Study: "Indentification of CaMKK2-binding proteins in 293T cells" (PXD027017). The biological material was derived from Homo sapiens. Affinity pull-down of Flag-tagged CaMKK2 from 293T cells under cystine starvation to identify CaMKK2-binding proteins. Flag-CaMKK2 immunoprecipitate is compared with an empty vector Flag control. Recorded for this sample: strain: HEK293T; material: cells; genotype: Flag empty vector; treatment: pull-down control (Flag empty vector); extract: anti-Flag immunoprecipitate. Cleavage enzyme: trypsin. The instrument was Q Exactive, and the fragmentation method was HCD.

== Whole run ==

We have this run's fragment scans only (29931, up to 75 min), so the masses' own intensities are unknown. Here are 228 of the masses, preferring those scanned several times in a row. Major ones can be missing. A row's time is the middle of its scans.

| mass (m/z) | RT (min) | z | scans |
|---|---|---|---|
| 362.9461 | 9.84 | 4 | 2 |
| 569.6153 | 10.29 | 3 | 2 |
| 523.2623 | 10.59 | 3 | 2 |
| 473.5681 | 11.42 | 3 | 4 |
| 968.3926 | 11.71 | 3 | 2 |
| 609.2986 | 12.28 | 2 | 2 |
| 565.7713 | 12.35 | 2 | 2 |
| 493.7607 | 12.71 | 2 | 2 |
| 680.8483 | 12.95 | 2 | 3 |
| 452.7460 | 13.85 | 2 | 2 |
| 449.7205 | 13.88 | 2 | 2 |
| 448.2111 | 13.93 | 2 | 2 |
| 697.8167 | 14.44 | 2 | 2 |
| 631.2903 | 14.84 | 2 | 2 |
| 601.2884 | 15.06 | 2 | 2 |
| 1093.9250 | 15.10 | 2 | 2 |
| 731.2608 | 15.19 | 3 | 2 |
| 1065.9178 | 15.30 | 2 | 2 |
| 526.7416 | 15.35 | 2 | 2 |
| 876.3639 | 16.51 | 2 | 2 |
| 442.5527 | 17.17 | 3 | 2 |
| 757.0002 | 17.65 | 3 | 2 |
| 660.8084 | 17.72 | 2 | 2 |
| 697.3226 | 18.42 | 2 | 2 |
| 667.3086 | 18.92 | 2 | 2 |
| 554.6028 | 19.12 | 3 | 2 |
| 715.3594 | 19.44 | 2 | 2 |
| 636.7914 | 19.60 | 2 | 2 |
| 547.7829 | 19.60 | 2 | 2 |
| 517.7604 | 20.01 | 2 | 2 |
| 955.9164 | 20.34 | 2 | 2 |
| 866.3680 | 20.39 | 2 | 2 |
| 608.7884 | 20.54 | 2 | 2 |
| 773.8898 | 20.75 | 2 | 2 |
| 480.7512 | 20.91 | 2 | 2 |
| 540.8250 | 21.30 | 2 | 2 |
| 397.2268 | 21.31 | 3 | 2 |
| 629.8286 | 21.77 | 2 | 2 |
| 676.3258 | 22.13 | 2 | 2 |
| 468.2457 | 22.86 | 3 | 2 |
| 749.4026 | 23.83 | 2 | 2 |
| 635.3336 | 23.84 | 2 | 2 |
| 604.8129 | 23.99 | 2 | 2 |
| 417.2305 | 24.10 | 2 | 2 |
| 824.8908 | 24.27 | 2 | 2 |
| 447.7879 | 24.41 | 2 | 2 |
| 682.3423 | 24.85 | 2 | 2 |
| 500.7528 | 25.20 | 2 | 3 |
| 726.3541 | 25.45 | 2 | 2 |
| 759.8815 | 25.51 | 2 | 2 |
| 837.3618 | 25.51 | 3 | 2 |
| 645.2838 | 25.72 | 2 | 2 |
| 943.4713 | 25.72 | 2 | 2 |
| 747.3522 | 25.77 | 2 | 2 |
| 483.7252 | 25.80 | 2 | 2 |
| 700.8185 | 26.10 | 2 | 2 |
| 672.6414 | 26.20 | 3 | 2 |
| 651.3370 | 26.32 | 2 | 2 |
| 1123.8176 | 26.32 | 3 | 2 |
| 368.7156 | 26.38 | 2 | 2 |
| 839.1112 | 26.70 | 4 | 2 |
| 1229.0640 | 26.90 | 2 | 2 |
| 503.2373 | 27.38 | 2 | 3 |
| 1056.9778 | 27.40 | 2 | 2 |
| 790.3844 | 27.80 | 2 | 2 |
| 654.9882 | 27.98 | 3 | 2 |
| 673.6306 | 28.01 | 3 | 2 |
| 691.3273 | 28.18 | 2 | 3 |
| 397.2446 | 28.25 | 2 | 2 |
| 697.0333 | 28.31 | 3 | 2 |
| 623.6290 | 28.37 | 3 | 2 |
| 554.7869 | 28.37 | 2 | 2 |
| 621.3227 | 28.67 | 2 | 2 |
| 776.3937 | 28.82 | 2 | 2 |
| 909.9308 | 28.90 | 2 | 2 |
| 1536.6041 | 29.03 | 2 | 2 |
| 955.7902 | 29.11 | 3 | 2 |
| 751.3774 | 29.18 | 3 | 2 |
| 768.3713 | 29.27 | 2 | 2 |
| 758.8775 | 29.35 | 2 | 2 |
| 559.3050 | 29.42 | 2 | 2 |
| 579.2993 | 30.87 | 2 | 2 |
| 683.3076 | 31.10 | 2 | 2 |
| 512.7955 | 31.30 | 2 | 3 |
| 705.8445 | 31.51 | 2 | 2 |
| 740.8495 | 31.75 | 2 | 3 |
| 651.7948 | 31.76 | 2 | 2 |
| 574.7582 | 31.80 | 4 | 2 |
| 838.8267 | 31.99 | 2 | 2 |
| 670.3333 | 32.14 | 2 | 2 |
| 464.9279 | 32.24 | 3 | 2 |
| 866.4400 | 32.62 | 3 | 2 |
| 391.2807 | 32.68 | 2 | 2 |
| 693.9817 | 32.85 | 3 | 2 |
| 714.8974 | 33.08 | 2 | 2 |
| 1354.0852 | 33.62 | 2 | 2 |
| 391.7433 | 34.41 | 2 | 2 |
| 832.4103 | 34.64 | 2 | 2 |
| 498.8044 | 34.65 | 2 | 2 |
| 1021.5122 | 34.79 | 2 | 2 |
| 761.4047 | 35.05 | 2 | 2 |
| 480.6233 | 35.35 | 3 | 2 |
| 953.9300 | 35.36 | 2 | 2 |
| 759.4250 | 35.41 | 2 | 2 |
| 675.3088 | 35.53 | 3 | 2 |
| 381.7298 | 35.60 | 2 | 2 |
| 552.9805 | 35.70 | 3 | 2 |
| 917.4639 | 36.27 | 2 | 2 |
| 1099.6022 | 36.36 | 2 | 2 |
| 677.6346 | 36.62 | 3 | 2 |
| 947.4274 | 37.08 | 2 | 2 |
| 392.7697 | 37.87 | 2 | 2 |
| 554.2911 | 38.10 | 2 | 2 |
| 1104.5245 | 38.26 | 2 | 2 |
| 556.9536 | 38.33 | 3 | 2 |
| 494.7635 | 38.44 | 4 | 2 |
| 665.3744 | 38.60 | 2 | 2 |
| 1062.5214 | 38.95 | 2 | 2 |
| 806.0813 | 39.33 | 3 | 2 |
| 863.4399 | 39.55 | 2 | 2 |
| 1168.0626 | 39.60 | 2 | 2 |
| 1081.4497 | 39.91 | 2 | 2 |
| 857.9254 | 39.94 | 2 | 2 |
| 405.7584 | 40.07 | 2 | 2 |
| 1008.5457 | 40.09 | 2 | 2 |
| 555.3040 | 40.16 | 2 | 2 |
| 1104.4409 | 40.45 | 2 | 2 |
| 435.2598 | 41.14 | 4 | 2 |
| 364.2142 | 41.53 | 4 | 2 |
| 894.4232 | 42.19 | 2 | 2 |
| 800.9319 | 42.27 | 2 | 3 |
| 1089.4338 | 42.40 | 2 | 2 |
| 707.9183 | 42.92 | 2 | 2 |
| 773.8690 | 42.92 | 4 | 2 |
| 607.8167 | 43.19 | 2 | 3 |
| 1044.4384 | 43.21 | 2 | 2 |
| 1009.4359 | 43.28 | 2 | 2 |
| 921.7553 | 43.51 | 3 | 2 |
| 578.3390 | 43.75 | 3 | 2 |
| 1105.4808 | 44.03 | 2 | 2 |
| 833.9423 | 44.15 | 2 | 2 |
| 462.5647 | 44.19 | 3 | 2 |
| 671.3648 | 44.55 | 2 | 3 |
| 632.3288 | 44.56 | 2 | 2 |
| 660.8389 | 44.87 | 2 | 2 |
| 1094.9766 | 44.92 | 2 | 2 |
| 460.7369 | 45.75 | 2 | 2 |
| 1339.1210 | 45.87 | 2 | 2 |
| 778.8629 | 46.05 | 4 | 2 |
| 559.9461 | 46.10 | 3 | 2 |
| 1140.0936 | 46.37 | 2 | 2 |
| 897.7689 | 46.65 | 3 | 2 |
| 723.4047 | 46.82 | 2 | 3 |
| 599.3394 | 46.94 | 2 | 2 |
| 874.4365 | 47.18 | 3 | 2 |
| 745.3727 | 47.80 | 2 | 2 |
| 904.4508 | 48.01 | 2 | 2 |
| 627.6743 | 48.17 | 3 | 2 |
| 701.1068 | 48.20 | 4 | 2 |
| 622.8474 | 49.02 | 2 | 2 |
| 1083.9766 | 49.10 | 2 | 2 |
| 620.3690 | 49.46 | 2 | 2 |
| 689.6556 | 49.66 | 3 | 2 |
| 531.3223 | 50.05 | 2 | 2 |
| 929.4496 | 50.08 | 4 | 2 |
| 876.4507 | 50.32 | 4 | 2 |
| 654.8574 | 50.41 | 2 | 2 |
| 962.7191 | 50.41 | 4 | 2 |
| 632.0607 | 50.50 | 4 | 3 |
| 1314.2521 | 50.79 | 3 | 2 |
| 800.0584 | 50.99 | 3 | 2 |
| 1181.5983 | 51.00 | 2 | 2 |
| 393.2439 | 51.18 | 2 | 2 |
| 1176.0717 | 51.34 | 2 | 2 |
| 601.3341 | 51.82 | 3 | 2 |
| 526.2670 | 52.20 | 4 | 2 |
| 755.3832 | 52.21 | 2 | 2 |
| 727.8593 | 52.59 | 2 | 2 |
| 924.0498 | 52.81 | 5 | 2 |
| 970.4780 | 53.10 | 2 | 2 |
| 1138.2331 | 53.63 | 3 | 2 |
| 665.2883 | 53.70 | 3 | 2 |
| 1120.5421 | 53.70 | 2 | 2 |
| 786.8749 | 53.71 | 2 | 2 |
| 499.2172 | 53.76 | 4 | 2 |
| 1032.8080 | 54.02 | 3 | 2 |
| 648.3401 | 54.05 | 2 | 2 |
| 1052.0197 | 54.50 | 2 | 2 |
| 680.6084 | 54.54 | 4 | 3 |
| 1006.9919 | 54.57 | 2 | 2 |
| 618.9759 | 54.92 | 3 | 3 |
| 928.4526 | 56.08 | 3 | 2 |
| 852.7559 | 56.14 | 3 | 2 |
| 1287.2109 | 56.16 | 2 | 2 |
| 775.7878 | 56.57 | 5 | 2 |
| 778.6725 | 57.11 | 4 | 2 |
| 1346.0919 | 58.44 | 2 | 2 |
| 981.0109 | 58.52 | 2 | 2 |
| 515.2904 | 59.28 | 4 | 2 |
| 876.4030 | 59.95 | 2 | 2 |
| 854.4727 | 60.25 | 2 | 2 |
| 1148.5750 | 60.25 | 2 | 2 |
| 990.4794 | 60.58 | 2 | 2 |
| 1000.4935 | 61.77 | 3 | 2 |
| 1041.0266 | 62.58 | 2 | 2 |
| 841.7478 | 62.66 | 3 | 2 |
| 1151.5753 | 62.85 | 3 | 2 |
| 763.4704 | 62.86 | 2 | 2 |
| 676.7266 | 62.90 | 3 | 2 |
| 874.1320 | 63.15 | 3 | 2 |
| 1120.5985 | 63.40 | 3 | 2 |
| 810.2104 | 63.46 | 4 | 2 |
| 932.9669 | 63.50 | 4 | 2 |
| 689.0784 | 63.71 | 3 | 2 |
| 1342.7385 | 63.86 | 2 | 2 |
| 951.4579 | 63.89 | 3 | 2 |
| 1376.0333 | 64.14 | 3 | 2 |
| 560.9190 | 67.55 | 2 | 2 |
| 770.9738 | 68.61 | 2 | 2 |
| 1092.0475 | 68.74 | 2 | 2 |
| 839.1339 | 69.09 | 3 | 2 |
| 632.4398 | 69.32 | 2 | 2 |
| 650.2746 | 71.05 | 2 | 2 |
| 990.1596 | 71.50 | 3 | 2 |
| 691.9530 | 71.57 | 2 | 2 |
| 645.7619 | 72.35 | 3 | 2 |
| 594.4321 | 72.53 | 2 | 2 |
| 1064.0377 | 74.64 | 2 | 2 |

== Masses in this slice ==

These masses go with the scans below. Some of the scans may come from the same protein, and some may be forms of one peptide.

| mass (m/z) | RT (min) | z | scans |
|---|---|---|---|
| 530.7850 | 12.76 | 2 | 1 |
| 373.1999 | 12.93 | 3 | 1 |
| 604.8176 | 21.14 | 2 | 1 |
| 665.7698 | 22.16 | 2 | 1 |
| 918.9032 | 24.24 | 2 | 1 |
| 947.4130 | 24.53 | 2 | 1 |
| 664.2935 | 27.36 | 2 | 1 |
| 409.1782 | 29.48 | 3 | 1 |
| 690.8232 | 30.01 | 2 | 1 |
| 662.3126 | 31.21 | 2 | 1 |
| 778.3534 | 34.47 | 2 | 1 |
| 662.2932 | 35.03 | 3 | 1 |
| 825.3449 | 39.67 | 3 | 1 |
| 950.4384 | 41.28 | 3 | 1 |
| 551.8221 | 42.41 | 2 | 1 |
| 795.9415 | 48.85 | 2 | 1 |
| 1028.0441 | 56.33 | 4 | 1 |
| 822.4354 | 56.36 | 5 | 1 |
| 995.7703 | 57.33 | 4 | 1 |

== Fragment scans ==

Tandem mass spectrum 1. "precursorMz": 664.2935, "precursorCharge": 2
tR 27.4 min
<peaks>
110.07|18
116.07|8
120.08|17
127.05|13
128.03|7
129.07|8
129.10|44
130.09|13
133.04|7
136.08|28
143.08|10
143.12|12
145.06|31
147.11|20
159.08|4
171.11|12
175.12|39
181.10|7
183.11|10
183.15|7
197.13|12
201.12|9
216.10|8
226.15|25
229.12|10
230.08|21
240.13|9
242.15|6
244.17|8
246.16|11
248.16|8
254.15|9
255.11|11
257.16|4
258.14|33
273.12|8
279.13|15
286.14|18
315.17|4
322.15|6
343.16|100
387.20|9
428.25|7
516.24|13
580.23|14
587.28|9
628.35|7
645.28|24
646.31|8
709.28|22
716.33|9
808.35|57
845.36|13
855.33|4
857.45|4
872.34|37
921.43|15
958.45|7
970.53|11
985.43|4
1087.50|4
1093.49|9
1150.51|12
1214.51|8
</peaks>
Rank 1: LGD(cam)LYEEEM(ox)R [0.60]; else (cam)-LGDLYEEEM(ox)R [0.30]
The doubt is over which residue is modified.
Source protein: Vimentin (VIM, P08670)
Explained peaks, assuming the first: 136.08 is imm Y | 143.12 is a2 | 171.11 is b2 | 175.12 is y1 | 315.17 is a3 | 322.15 is y2 | 343.16 is b3 | 387.20 is y3-CH4SO | 516.24 is y4-CH4SO | 580.23 is y4 | 645.28 is y5-CH4SO | 709.28 is y5 | 808.35 is y6-CH4SO | 872.34 is y6 | 921.43 is y7-CH4SO | 985.43 is y7 | 1214.51 is y9

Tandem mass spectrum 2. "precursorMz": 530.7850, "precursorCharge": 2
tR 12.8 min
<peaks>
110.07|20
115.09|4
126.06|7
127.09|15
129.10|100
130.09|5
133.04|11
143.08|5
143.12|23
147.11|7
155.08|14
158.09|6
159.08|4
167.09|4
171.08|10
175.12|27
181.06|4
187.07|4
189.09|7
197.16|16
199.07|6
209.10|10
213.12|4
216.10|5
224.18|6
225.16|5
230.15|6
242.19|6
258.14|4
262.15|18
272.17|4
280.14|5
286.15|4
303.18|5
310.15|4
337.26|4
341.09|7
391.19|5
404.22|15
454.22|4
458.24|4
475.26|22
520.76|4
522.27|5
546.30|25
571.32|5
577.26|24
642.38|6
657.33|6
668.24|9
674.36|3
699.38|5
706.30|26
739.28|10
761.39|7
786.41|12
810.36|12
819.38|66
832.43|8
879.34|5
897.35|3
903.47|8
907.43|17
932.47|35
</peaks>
Rank 1: KLLEGEESR [0.99]
Source protein: Vimentin (VIM, P08670) (or a close relative)
Explained peaks: 158.09 is y1-NH3 | 175.12 is y1 | 224.18 is b2-H2O | 225.16 is b2-NH3 | 242.19 is b2 | 262.15 is y2 | 337.26 is b3-H2O | 391.19 is y3 | 522.27 is prec-NH3 2+ | 577.26 is y5 | 706.30 is y6 | 819.38 is y7 | 932.47 is y8

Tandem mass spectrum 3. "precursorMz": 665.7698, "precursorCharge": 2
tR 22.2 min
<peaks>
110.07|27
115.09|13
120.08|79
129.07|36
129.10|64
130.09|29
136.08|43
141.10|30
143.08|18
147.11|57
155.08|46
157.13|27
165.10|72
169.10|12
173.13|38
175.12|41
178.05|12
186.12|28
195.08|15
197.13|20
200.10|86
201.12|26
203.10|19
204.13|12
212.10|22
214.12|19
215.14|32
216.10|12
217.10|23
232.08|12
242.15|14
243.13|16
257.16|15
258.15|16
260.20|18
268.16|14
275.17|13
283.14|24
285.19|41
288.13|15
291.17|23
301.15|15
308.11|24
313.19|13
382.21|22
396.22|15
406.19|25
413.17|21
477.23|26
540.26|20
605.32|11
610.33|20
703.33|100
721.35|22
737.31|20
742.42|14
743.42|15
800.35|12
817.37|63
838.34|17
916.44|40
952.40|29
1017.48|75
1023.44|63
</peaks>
Rank 1: FC(cam)ANTC(pam)VEC(cam)R [0.40]
Source protein: Isoform 1 of Four and a half LIM domains protein 1 (FHL1, Q13642-1) (or a close relative), if the peptide is right
Explained peaks: 120.08 is imm F | 175.12 is y1 | 308.11 is b2 | 737.31 is y5 | 838.34 is y6 | 952.40 is y7 | 1023.44 is y8

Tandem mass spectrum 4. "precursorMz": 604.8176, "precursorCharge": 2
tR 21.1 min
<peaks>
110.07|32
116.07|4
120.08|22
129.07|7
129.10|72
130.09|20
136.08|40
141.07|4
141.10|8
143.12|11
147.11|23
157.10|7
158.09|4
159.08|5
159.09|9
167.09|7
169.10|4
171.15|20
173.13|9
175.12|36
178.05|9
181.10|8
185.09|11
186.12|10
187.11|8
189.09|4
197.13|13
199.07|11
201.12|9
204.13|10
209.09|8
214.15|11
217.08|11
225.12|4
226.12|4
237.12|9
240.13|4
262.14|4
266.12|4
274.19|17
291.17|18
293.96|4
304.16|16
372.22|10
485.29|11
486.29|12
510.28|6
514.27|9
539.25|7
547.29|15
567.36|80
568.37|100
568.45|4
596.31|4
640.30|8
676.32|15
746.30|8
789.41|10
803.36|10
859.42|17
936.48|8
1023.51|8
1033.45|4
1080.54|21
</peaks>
Rank 1: KGSFLEGSEVR [0.99]
Source protein: Eukaryotic translation initiation factor 2D (EIF2D, P41214)
Explained peaks: 120.08 is imm F | 158.09 is y1-NH3 | 169.10 is b2-NH3 | 175.12 is y1 | 186.12 is b2 | 274.19 is y2 | 547.29 is y5 | 596.31 is prec-NH3 2+ | 676.32 is y6 | 789.41 is y7 | 936.48 is y8 | 1023.51 is y9 | 1080.54 is y10

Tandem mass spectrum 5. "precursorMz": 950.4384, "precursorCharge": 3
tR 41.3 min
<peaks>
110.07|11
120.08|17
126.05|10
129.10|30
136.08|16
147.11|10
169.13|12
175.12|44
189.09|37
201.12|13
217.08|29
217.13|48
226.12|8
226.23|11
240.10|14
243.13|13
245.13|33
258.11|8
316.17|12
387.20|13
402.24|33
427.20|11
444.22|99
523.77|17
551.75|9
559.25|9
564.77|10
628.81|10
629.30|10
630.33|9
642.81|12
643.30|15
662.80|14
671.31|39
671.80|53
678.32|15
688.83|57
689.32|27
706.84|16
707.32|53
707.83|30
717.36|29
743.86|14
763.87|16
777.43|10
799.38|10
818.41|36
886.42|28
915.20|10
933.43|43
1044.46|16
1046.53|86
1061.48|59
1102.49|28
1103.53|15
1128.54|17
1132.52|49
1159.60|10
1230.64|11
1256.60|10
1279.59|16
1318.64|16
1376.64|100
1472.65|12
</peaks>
Rank 1: none found

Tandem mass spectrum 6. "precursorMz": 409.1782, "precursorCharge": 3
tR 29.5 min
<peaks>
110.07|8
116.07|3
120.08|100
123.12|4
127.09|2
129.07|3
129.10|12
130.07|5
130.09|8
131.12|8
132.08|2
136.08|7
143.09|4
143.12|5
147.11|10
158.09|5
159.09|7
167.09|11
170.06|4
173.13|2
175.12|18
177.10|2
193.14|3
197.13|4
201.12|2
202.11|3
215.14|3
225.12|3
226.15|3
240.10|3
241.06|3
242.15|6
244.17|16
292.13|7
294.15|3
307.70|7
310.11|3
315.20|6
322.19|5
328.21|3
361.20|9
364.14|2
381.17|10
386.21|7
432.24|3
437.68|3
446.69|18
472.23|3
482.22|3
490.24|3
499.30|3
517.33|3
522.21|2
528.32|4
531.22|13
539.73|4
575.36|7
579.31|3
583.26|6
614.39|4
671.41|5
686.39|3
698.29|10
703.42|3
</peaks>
Rank 1: FWH(cam)DTC(cam)FR [0.75]
Source protein: Isoform 1 of Four and a half LIM domains protein 1 (FHL1, Q13642-1) (or a close relative), if the peptide is right
Explained peaks: 110.07 is imm H | 120.08 is imm F | 158.09 is y1-NH3 | 159.09 is imm W | 175.12 is y1 | 310.11 is internal H(cam)D | 322.19 is y2 | 381.17 is internal WH(cam) | 437.68 is y6-H2O 2+ | 446.69 is y6 2+ | 482.22 is y3 | 531.22 is y7-NH3 2+ | 539.73 is y7 2+ | 583.26 is y4 | 698.29 is y5

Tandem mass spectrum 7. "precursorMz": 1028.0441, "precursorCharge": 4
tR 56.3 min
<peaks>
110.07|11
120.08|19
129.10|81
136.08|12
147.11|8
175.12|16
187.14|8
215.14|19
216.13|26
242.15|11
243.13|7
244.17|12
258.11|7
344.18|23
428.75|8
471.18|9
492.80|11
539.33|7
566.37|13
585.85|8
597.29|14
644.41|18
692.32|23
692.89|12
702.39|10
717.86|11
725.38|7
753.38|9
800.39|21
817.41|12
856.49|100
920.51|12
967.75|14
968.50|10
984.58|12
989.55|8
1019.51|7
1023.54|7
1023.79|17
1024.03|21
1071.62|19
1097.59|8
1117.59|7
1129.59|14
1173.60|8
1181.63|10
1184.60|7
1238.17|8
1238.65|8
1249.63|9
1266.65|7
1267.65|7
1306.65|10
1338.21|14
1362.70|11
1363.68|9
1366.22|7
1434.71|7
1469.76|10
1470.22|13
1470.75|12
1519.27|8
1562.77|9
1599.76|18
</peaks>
Rank 1: unidentified

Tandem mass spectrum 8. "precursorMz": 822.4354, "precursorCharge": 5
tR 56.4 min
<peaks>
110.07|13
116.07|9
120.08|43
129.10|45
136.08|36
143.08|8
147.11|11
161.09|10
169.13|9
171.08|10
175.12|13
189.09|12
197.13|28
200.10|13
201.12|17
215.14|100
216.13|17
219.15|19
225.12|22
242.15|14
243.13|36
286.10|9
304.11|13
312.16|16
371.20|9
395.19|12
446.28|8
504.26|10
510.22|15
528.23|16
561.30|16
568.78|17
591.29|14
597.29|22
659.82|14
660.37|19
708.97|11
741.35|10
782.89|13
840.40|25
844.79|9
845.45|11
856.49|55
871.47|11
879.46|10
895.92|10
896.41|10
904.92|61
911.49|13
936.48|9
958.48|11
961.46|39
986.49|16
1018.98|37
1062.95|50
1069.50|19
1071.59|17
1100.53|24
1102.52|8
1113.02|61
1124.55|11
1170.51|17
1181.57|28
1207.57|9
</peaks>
Rank 1: KLHEEEIQELQAQIQEQH(cam)VQIDVDVSKPDLTAALR [0.10]; else KLHEEEIQELQAQIQEQHVQIDVDVSK(cam)PDLTAALR [0.05]; else KLHEEEIQELQAQIQEQHVQID(cam)VDVSKPDLTAALR [0.05]; else KLHEEEIQELQAQIQEQHVQIDVD(cam)VSKPDLTAALR [0.05]
The doubt is over which residue is modified.
Source protein: Vimentin (VIM, P08670), if the peptide is right
Explained peaks, assuming the first: 110.07 is imm H | 175.12 is y1 | 504.26 is b8 2+ | 568.78 is b9 2+ | 844.79 is y22 3+ | 845.45 is b14 2+ | 856.49 is y8 | 879.46 is b7

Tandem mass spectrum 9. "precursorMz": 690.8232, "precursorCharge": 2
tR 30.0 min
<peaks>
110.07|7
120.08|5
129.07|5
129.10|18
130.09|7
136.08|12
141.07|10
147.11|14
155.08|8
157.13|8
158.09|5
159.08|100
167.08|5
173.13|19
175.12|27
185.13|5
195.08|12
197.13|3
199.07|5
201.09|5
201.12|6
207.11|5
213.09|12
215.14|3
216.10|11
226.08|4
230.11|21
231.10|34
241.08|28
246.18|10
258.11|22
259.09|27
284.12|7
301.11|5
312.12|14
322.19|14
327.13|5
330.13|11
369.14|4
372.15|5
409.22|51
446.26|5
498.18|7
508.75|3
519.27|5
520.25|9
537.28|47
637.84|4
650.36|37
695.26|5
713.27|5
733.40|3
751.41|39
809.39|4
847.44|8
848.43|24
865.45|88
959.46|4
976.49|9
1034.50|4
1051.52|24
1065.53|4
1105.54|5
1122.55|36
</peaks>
Rank 1: EEAE(cam)NTLQSFR [0.75]
Source protein: Vimentin (VIM, P08670), if the peptide is right
Explained peaks: 120.08 is imm F | 158.09 is y1-NH3 | 175.12 is y1 | 197.13 is internal TL-H2O | 201.09 is internal EA | 215.14 is internal TL | 216.10 is internal NT | 230.11 is internal AE(cam)-CO | 231.10 is a2 | 241.08 is b2-H2O | 258.11 is internal AE(cam) | 259.09 is b2 | 301.11 is internal E(cam)N | 312.12 is b3-H2O | 322.19 is y2 | 330.13 is b3 | 372.15 is internal AE(cam)N | 409.22 is y3 | 498.18 is b4-H2O | 519.27 is y4-H2O | 520.25 is y4-NH3 | 537.28 is y4 | 650.36 is y5 | 733.40 is y6-H2O | 751.41 is y6 | 847.44 is y7-H2O | 848.43 is y7-NH3 | 865.45 is y7 | 1034.50 is y8-NH3 | 1051.52 is y8 | 1122.55 is y9

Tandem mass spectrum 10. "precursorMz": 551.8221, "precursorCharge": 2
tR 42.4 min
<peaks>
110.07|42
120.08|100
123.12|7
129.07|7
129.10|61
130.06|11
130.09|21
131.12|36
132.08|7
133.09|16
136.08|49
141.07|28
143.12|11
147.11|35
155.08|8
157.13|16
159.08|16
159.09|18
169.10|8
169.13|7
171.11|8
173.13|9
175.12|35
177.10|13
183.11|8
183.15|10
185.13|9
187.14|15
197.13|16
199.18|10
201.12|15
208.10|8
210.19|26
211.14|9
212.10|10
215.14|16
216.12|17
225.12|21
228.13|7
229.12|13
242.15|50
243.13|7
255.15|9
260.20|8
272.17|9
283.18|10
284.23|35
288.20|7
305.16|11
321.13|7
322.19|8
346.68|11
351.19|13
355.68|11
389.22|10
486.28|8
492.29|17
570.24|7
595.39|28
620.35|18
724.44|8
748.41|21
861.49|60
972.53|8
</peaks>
Rank 1: LQLQQGLFR [0.99]
Source protein: Gigaxonin (GAN, Q9H2C0)
Explained peaks: 120.08 is imm F | 175.12 is y1 | 225.12 is b2-NH3 | 242.15 is b2 | 305.16 is y2-NH3 | 322.19 is y2 | 492.29 is y4 | 620.35 is y5 | 748.41 is y6 | 861.49 is y7 | 972.53 is y8-NH3

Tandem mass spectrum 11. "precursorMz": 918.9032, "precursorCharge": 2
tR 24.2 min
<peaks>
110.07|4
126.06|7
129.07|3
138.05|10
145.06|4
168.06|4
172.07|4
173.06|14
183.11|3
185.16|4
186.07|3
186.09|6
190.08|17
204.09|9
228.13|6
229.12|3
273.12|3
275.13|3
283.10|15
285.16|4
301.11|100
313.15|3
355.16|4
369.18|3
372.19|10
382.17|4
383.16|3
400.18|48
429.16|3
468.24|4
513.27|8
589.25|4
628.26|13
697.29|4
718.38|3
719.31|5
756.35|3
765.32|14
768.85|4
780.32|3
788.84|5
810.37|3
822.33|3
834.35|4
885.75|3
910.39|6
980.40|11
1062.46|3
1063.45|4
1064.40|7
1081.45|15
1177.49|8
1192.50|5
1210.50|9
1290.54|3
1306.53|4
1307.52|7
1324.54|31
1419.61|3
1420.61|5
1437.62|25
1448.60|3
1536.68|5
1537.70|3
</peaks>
Rank 1: DGQVINETSQHHDDLE [0.99]
Source protein: Vimentin (VIM, P08670)
Explained peaks: 110.07 is imm H | 145.06 is a2 | 173.06 is b2 | 228.13 is internal QV | 229.12 is internal DL | 273.12 is a3 | 275.13 is internal HH | 283.10 is b3-H2O | 285.16 is internal GQV | 301.11 is b3 | 372.19 is a4 | 382.17 is b4-H2O | 383.16 is b4-NH3 | 400.18 is b4 | 513.27 is b5 | 628.26 is y5 | 719.31 is y12 2+ | 756.35 is b7 | 765.32 is y6 | 768.85 is y13 2+ | 780.32 is b14-NH3 2+ | 788.84 is b14 2+ | 910.39 is prec-NH3 2+ | 980.40 is y8 | 1063.45 is y9-H2O | 1081.45 is y9 | 1192.50 is y10-H2O | 1210.50 is y10 | 1306.53 is y11-H2O | 1307.52 is y11-NH3 | 1324.54 is y11 | 1419.61 is y12-H2O | 1437.62 is y12 | 1536.68 is y13

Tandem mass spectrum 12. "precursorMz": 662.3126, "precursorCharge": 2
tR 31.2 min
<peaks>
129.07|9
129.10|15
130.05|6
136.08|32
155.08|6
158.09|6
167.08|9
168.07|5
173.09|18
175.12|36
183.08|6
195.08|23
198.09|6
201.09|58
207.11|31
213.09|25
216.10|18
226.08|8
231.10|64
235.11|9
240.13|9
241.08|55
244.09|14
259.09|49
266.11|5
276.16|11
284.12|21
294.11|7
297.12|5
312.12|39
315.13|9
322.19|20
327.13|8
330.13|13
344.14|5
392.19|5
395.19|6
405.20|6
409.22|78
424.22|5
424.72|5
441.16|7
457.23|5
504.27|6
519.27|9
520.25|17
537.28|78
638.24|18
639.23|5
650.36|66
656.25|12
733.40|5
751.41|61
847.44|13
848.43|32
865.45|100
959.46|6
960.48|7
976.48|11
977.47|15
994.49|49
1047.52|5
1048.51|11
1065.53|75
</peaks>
Rank 1: EEAENTLQSFR [0.99]
Source protein: Vimentin (VIM, P08670)
Explained peaks: 158.09 is y1-NH3 | 173.09 is internal EA-CO | 175.12 is y1 | 183.08 is internal EA-H2O | 198.09 is internal NT-H2O | 201.09 is internal EA | 207.11 is internal SF-CO | 216.10 is internal NT | 226.08 is internal EN-H2O | 231.10 is a2 | 235.11 is internal SF | 241.08 is b2-H2O | 244.09 is internal EN | 259.09 is b2 | 297.12 is internal AEN-H2O | 312.12 is b3-H2O | 315.13 is internal AEN | 322.19 is y2 | 330.13 is b3 | 392.19 is y3-NH3 | 409.22 is y3 | 424.22 is y7-H2O 2+ | 424.72 is y7-NH3 2+ | 441.16 is b4-H2O | 519.27 is y4-H2O | 520.25 is y4-NH3 | 537.28 is y4 | 650.36 is y5 | 656.25 is b6-H2O | 733.40 is y6-H2O | 751.41 is y6 | 847.44 is y7-H2O | 848.43 is y7-NH3 | 865.45 is y7 | 976.48 is y8-H2O | 977.47 is y8-NH3 | 994.49 is y8 | 1047.52 is y9-H2O | 1048.51 is y9-NH3 | 1065.53 is y9

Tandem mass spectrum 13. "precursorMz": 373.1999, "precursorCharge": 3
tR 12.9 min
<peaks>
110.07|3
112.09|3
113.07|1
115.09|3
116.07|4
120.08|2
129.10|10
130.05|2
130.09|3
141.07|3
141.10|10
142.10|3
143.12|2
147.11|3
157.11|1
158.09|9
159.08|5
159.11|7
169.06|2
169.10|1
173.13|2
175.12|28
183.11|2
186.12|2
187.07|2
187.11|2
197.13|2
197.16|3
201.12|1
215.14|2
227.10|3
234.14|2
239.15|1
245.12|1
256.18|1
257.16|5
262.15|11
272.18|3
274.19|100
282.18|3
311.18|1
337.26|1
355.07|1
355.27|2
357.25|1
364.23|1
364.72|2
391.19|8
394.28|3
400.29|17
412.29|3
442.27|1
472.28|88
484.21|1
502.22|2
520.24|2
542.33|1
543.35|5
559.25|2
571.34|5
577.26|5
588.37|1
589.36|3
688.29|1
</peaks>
Relative to scan 2, the neutral mass is about 57.02 Da heavier. Recurring here: scan 2's y1, y2, y3 and y5.
Rank 1: (cam)-KLLEGEESR [0.70]; else K(cam)LLEGEESR [0.20]
The doubt is over which residue is modified.
Source protein: Vimentin (VIM, P08670) (or a close relative)
Explained peaks, assuming the first: 112.09 is imm R-NH3 | 141.10 is b2-H2O 2+ | 157.11 is y1-H2O | 158.09 is y1-NH3 | 175.12 is y1 | 186.12 is b1 | 245.12 is y2-NH3 | 262.15 is y2 | 282.18 is b2-NH3 | 391.19 is y3 | 394.28 is b3-H2O | 412.29 is b3 | 502.22 is y4-H2O | 520.24 is y4 | 559.25 is y5-H2O | 577.26 is y5 | 688.29 is y6-H2O

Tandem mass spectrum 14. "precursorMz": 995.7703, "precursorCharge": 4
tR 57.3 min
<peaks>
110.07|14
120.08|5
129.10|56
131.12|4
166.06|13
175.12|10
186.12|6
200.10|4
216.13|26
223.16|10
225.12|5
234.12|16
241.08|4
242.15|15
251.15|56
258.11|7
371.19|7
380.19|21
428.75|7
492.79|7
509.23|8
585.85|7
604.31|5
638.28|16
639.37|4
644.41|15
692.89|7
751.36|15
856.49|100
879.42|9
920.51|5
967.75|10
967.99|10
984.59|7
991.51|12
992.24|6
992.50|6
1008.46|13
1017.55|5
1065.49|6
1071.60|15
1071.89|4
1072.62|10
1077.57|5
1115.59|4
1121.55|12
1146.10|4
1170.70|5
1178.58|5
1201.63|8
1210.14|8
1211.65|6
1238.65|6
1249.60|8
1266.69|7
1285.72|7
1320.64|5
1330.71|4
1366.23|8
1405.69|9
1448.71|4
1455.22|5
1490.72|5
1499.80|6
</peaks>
Rank 1: LHEEEIQELQAQIQEQH(cam)VQIDVDVSKPDLTAALR [0.85]
Source protein: Vimentin (VIM, P08670)
Explained peaks: 110.07 is imm H | 175.12 is y1 | 200.10 is internal QA | 216.13 is internal SK | 223.16 is a2 | 242.15 is internal IQ | 251.15 is b2 | 258.11 is internal QE | 371.19 is internal EIQ | 380.19 is b3 | 428.75 is y8 2+ | 492.79 is y9 2+ | 509.23 is b4 | 585.85 is y11 2+ | 638.28 is b5 | 644.41 is y6 | 692.89 is y13 2+ | 751.36 is b6 | 856.49 is y8 | 879.42 is b7 | 920.51 is y17 2+ | 984.59 is y9 | 1008.46 is b8 | 1017.55 is y18 2+ | 1071.60 is y10 | 1121.55 is b9 | 1146.10 is y20 2+ | 1170.70 is y11 | 1201.63 is y21-NH3 2+ | 1210.14 is y21 2+ | 1249.60 is b10 | 1266.69 is y22 2+ | 1285.72 is y12 | 1320.64 is b11 | 1330.71 is y23 2+ | 1366.23 is y24 2+ | 1405.69 is b23 2+ | 1448.71 is b12 | 1455.22 is b24 2+ | 1499.80 is y14

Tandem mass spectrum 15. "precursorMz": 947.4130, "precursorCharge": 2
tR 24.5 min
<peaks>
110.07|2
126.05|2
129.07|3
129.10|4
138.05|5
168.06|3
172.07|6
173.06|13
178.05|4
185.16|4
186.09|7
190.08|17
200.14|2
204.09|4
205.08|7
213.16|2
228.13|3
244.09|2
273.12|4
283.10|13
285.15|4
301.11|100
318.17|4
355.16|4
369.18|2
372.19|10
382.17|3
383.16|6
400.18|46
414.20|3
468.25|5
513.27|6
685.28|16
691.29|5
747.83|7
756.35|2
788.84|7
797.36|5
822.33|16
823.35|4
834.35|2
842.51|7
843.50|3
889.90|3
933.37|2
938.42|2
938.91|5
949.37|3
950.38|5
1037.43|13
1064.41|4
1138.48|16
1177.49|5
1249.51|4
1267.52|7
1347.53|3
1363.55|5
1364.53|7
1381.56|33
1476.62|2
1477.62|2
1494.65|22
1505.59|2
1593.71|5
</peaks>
Against scan 11, this peptide measures about 57.02 Da heavier. Recurring here: that scan's b2, b3, b4, b5, b7 and b14 2+. Moved by the same mass: that scan's y5 to 685.28, y6 to 822.33, y8 to 1037.43, y9 to 1138.48, y10 to 1267.52.
Rank 1: DGQVINETSQHHDDLE(cam) [0.90]
Source protein: Vimentin (VIM, P08670)
Explained peaks: 110.07 is imm H | 173.06 is b2 | 185.16 is internal VI-CO | 186.09 is internal GQ | 200.14 is internal QV-CO | 205.08 is y1 | 213.16 is internal VI | 228.13 is internal QV | 244.09 is internal NE | 273.12 is a3 | 283.10 is b3-H2O | 285.15 is internal GQV | 301.11 is b3 | 318.17 is y2 | 372.19 is a4 | 382.17 is b4-H2O | 383.16 is b4-NH3 | 400.18 is b4 | 513.27 is b5 | 685.28 is y5 | 691.29 is y11 2+ | 747.83 is y12 2+ | 756.35 is b7 | 788.84 is b14 2+ | 797.36 is y13 2+ | 822.33 is y6 | 889.90 is y15 2+ | 933.37 is y7-NH3 | 938.91 is prec-NH3 2+ | 1037.43 is y8 | 1138.48 is y9 | 1249.51 is y10-H2O | 1267.52 is y10 | 1363.55 is y11-H2O | 1364.53 is y11-NH3 | 1381.56 is y11 | 1476.62 is y12-H2O | 1477.62 is y12-NH3 | 1494.65 is y12 | 1593.71 is y13

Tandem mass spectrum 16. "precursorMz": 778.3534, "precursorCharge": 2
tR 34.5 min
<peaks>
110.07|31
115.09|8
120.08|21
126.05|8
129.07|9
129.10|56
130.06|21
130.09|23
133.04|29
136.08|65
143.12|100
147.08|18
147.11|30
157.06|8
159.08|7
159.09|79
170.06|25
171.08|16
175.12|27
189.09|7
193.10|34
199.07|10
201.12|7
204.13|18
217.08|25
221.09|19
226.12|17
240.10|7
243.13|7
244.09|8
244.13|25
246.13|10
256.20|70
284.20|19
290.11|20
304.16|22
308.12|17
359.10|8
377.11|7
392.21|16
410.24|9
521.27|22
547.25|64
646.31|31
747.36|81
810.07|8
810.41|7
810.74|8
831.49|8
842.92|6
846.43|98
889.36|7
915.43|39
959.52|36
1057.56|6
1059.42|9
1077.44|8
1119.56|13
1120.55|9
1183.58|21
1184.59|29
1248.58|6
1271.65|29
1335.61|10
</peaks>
Rank 1: GYSEC(cam)IVTVGGEER [0.99]
Source protein: Gigaxonin (GAN, Q9H2C0)
Explained peaks: 133.04 is imm C(cam) | 136.08 is imm Y | 175.12 is y1 | 193.10 is a2 | 221.09 is b2 | 244.09 is internal GGE | 290.11 is b3-H2O | 304.16 is y2 | 308.12 is b3 | 359.10 is internal SEC(cam)-H2O | 377.11 is internal SEC(cam) | 547.25 is y5 | 646.31 is y6 | 747.36 is y7 | 846.43 is y8 | 959.52 is y9 | 1248.58 is y11 | 1335.61 is y12

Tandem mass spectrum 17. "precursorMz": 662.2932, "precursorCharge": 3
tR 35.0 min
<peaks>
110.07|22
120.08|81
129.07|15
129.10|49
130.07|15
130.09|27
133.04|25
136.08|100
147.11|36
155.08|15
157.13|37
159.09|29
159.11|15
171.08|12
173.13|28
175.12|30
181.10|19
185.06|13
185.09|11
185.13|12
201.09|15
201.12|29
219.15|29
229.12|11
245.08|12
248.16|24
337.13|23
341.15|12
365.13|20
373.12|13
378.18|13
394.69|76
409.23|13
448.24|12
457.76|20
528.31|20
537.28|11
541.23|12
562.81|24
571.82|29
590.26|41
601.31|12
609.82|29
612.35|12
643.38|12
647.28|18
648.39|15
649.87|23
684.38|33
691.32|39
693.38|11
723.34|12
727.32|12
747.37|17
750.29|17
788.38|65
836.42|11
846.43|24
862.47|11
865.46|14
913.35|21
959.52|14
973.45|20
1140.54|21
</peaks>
Rank 1: unknown

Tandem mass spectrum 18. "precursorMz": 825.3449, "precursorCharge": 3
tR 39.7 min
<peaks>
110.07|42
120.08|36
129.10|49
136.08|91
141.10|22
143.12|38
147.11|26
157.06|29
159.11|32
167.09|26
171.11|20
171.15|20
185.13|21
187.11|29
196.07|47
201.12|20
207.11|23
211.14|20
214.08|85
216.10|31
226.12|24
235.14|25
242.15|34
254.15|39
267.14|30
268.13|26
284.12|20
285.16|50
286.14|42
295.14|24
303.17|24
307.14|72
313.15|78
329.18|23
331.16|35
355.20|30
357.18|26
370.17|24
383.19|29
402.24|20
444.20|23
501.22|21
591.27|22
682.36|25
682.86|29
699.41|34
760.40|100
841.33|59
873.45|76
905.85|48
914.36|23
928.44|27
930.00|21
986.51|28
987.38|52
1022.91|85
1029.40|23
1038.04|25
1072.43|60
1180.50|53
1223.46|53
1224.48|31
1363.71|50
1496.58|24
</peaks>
Rank 1: GSSVVAYEGQSWH(cam)DYC(cam)FHC(cam)K [0.85]; else GSSVVAYEGQSWHD(cam)YC(cam)FHC(cam)K [0.05]
The doubt is over which residue is modified.
Source protein: Isoform 1 of Four and a half LIM domains protein 1 (FHL1, Q13642-1) (or a close relative)
Explained peaks, assuming the first: 110.07 is imm H | 120.08 is imm F | 129.10 is y1-H2O | 136.08 is imm Y | 147.11 is y1 | 214.08 is b3-H2O | 303.17 is a4 | 307.14 is y2 | 313.15 is b4-H2O | 331.16 is b4 | 444.20 is y3 | 591.27 is y4 | 841.33 is y12 2+ | 905.85 is y13 2+ | 914.36 is y6 | 987.38 is y14 2+ | 1022.91 is y15 2+ | 1029.40 is y7 | 1072.43 is y16 2+ | 1223.46 is y8 | 1496.58 is y10

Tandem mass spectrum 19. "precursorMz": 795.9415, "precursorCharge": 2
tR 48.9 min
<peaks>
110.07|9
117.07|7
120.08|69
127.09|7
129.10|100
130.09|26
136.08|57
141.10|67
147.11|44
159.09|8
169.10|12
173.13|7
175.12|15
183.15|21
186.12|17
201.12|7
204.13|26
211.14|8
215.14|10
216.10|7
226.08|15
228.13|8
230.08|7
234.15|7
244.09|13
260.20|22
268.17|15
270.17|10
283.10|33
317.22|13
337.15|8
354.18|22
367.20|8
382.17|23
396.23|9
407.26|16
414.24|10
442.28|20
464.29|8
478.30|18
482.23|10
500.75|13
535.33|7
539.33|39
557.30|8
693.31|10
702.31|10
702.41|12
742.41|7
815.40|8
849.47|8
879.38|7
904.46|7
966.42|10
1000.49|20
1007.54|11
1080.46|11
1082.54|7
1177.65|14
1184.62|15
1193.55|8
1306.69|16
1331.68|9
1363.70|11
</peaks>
Rank 1: K(cam)VESLQEEIAFLK [0.60]; else (cam)-KVESLQEEIAFLK [0.15]
The doubt is over which residue is modified.
Source protein: Vimentin (VIM, P08670), if the peptide is right
Explained peaks, assuming the first: 120.08 is imm F | 129.10 is y1-H2O | 130.09 is y1-NH3 | 147.11 is y1 | 260.20 is y2 | 268.17 is b2-NH3 | 396.23 is b3-H2O | 407.26 is y3 | 414.24 is b3 | 478.30 is y4 | 500.75 is b8 2+ | 557.30 is b9 2+ | 702.41 is y6-H2O | 742.41 is b6 | 849.47 is y7 | 1000.49 is b8 | 1177.65 is y10 | 1184.62 is b10 | 1306.69 is y11 | 1331.68 is b11

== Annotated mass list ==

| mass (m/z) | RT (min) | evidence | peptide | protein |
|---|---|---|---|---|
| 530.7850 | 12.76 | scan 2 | KLLEGEESR | VIM (or a close relative) |
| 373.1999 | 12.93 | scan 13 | (cam)-KLLEGEESR (site uncertain) | VIM (or a close relative) |
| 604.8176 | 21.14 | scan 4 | KGSFLEGSEVR | EIF2D |
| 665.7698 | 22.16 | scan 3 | FC(cam)ANTC(pam)VEC(cam)R (only a guess) | FHL1 (or a close relative), if the peptide is right |
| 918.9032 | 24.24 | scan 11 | DGQVINETSQHHDDLE | VIM |
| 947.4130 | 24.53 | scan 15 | DGQVINETSQHHDDLE(cam) | VIM |
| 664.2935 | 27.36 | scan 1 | LGD(cam)LYEEEM(ox)R (site uncertain) | VIM |
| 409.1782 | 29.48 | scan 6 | FWH(cam)DTC(cam)FR (uncertain) | FHL1 (or a close relative), if the peptide is right |
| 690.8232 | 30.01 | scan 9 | EEAE(cam)NTLQSFR (uncertain) | VIM, if the peptide is right |
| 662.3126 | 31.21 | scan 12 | EEAENTLQSFR | VIM |
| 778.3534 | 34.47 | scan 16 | GYSEC(cam)IVTVGGEER | GAN |
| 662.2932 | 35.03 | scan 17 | not assigned | - |
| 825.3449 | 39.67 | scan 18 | GSSVVAYEGQSWH(cam)DYC(cam)FHC(cam)K (site uncertain) | FHL1 (or a close relative) |
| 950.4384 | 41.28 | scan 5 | not assigned | - |
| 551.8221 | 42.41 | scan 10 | LQLQQGLFR | GAN |
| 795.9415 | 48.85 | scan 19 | K(cam)VESLQEEIAFLK (uncertain) | VIM, if the peptide is right |
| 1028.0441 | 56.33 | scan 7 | not assigned | - |
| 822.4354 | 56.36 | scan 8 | KLHEEEIQELQAQIQEQH(cam)VQIDVDVSKPDLTAALR (only a guess) | VIM, if the peptide is right |
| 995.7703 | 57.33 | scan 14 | LHEEEIQELQAQIQEQH(cam)VQIDVDVSKPDLTAALR | VIM |

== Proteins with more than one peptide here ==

- Scans 1, 2, 11, 12, 13, 14 and 15: 5 peptides of Vimentin (VIM, P08670). These scans cover residues 146-155, 197-207, 237-270, 402-410 and 451-466 of its 466 residues. 1 of the peptides could also come from a close relative. Scans 8, 9 and 19 may belong here too.
- Scans 10 and 16: 2 peptides of Gigaxonin (GAN, Q9H2C0). These scans cover residues 270-283 and 583-591 of its 597 residues.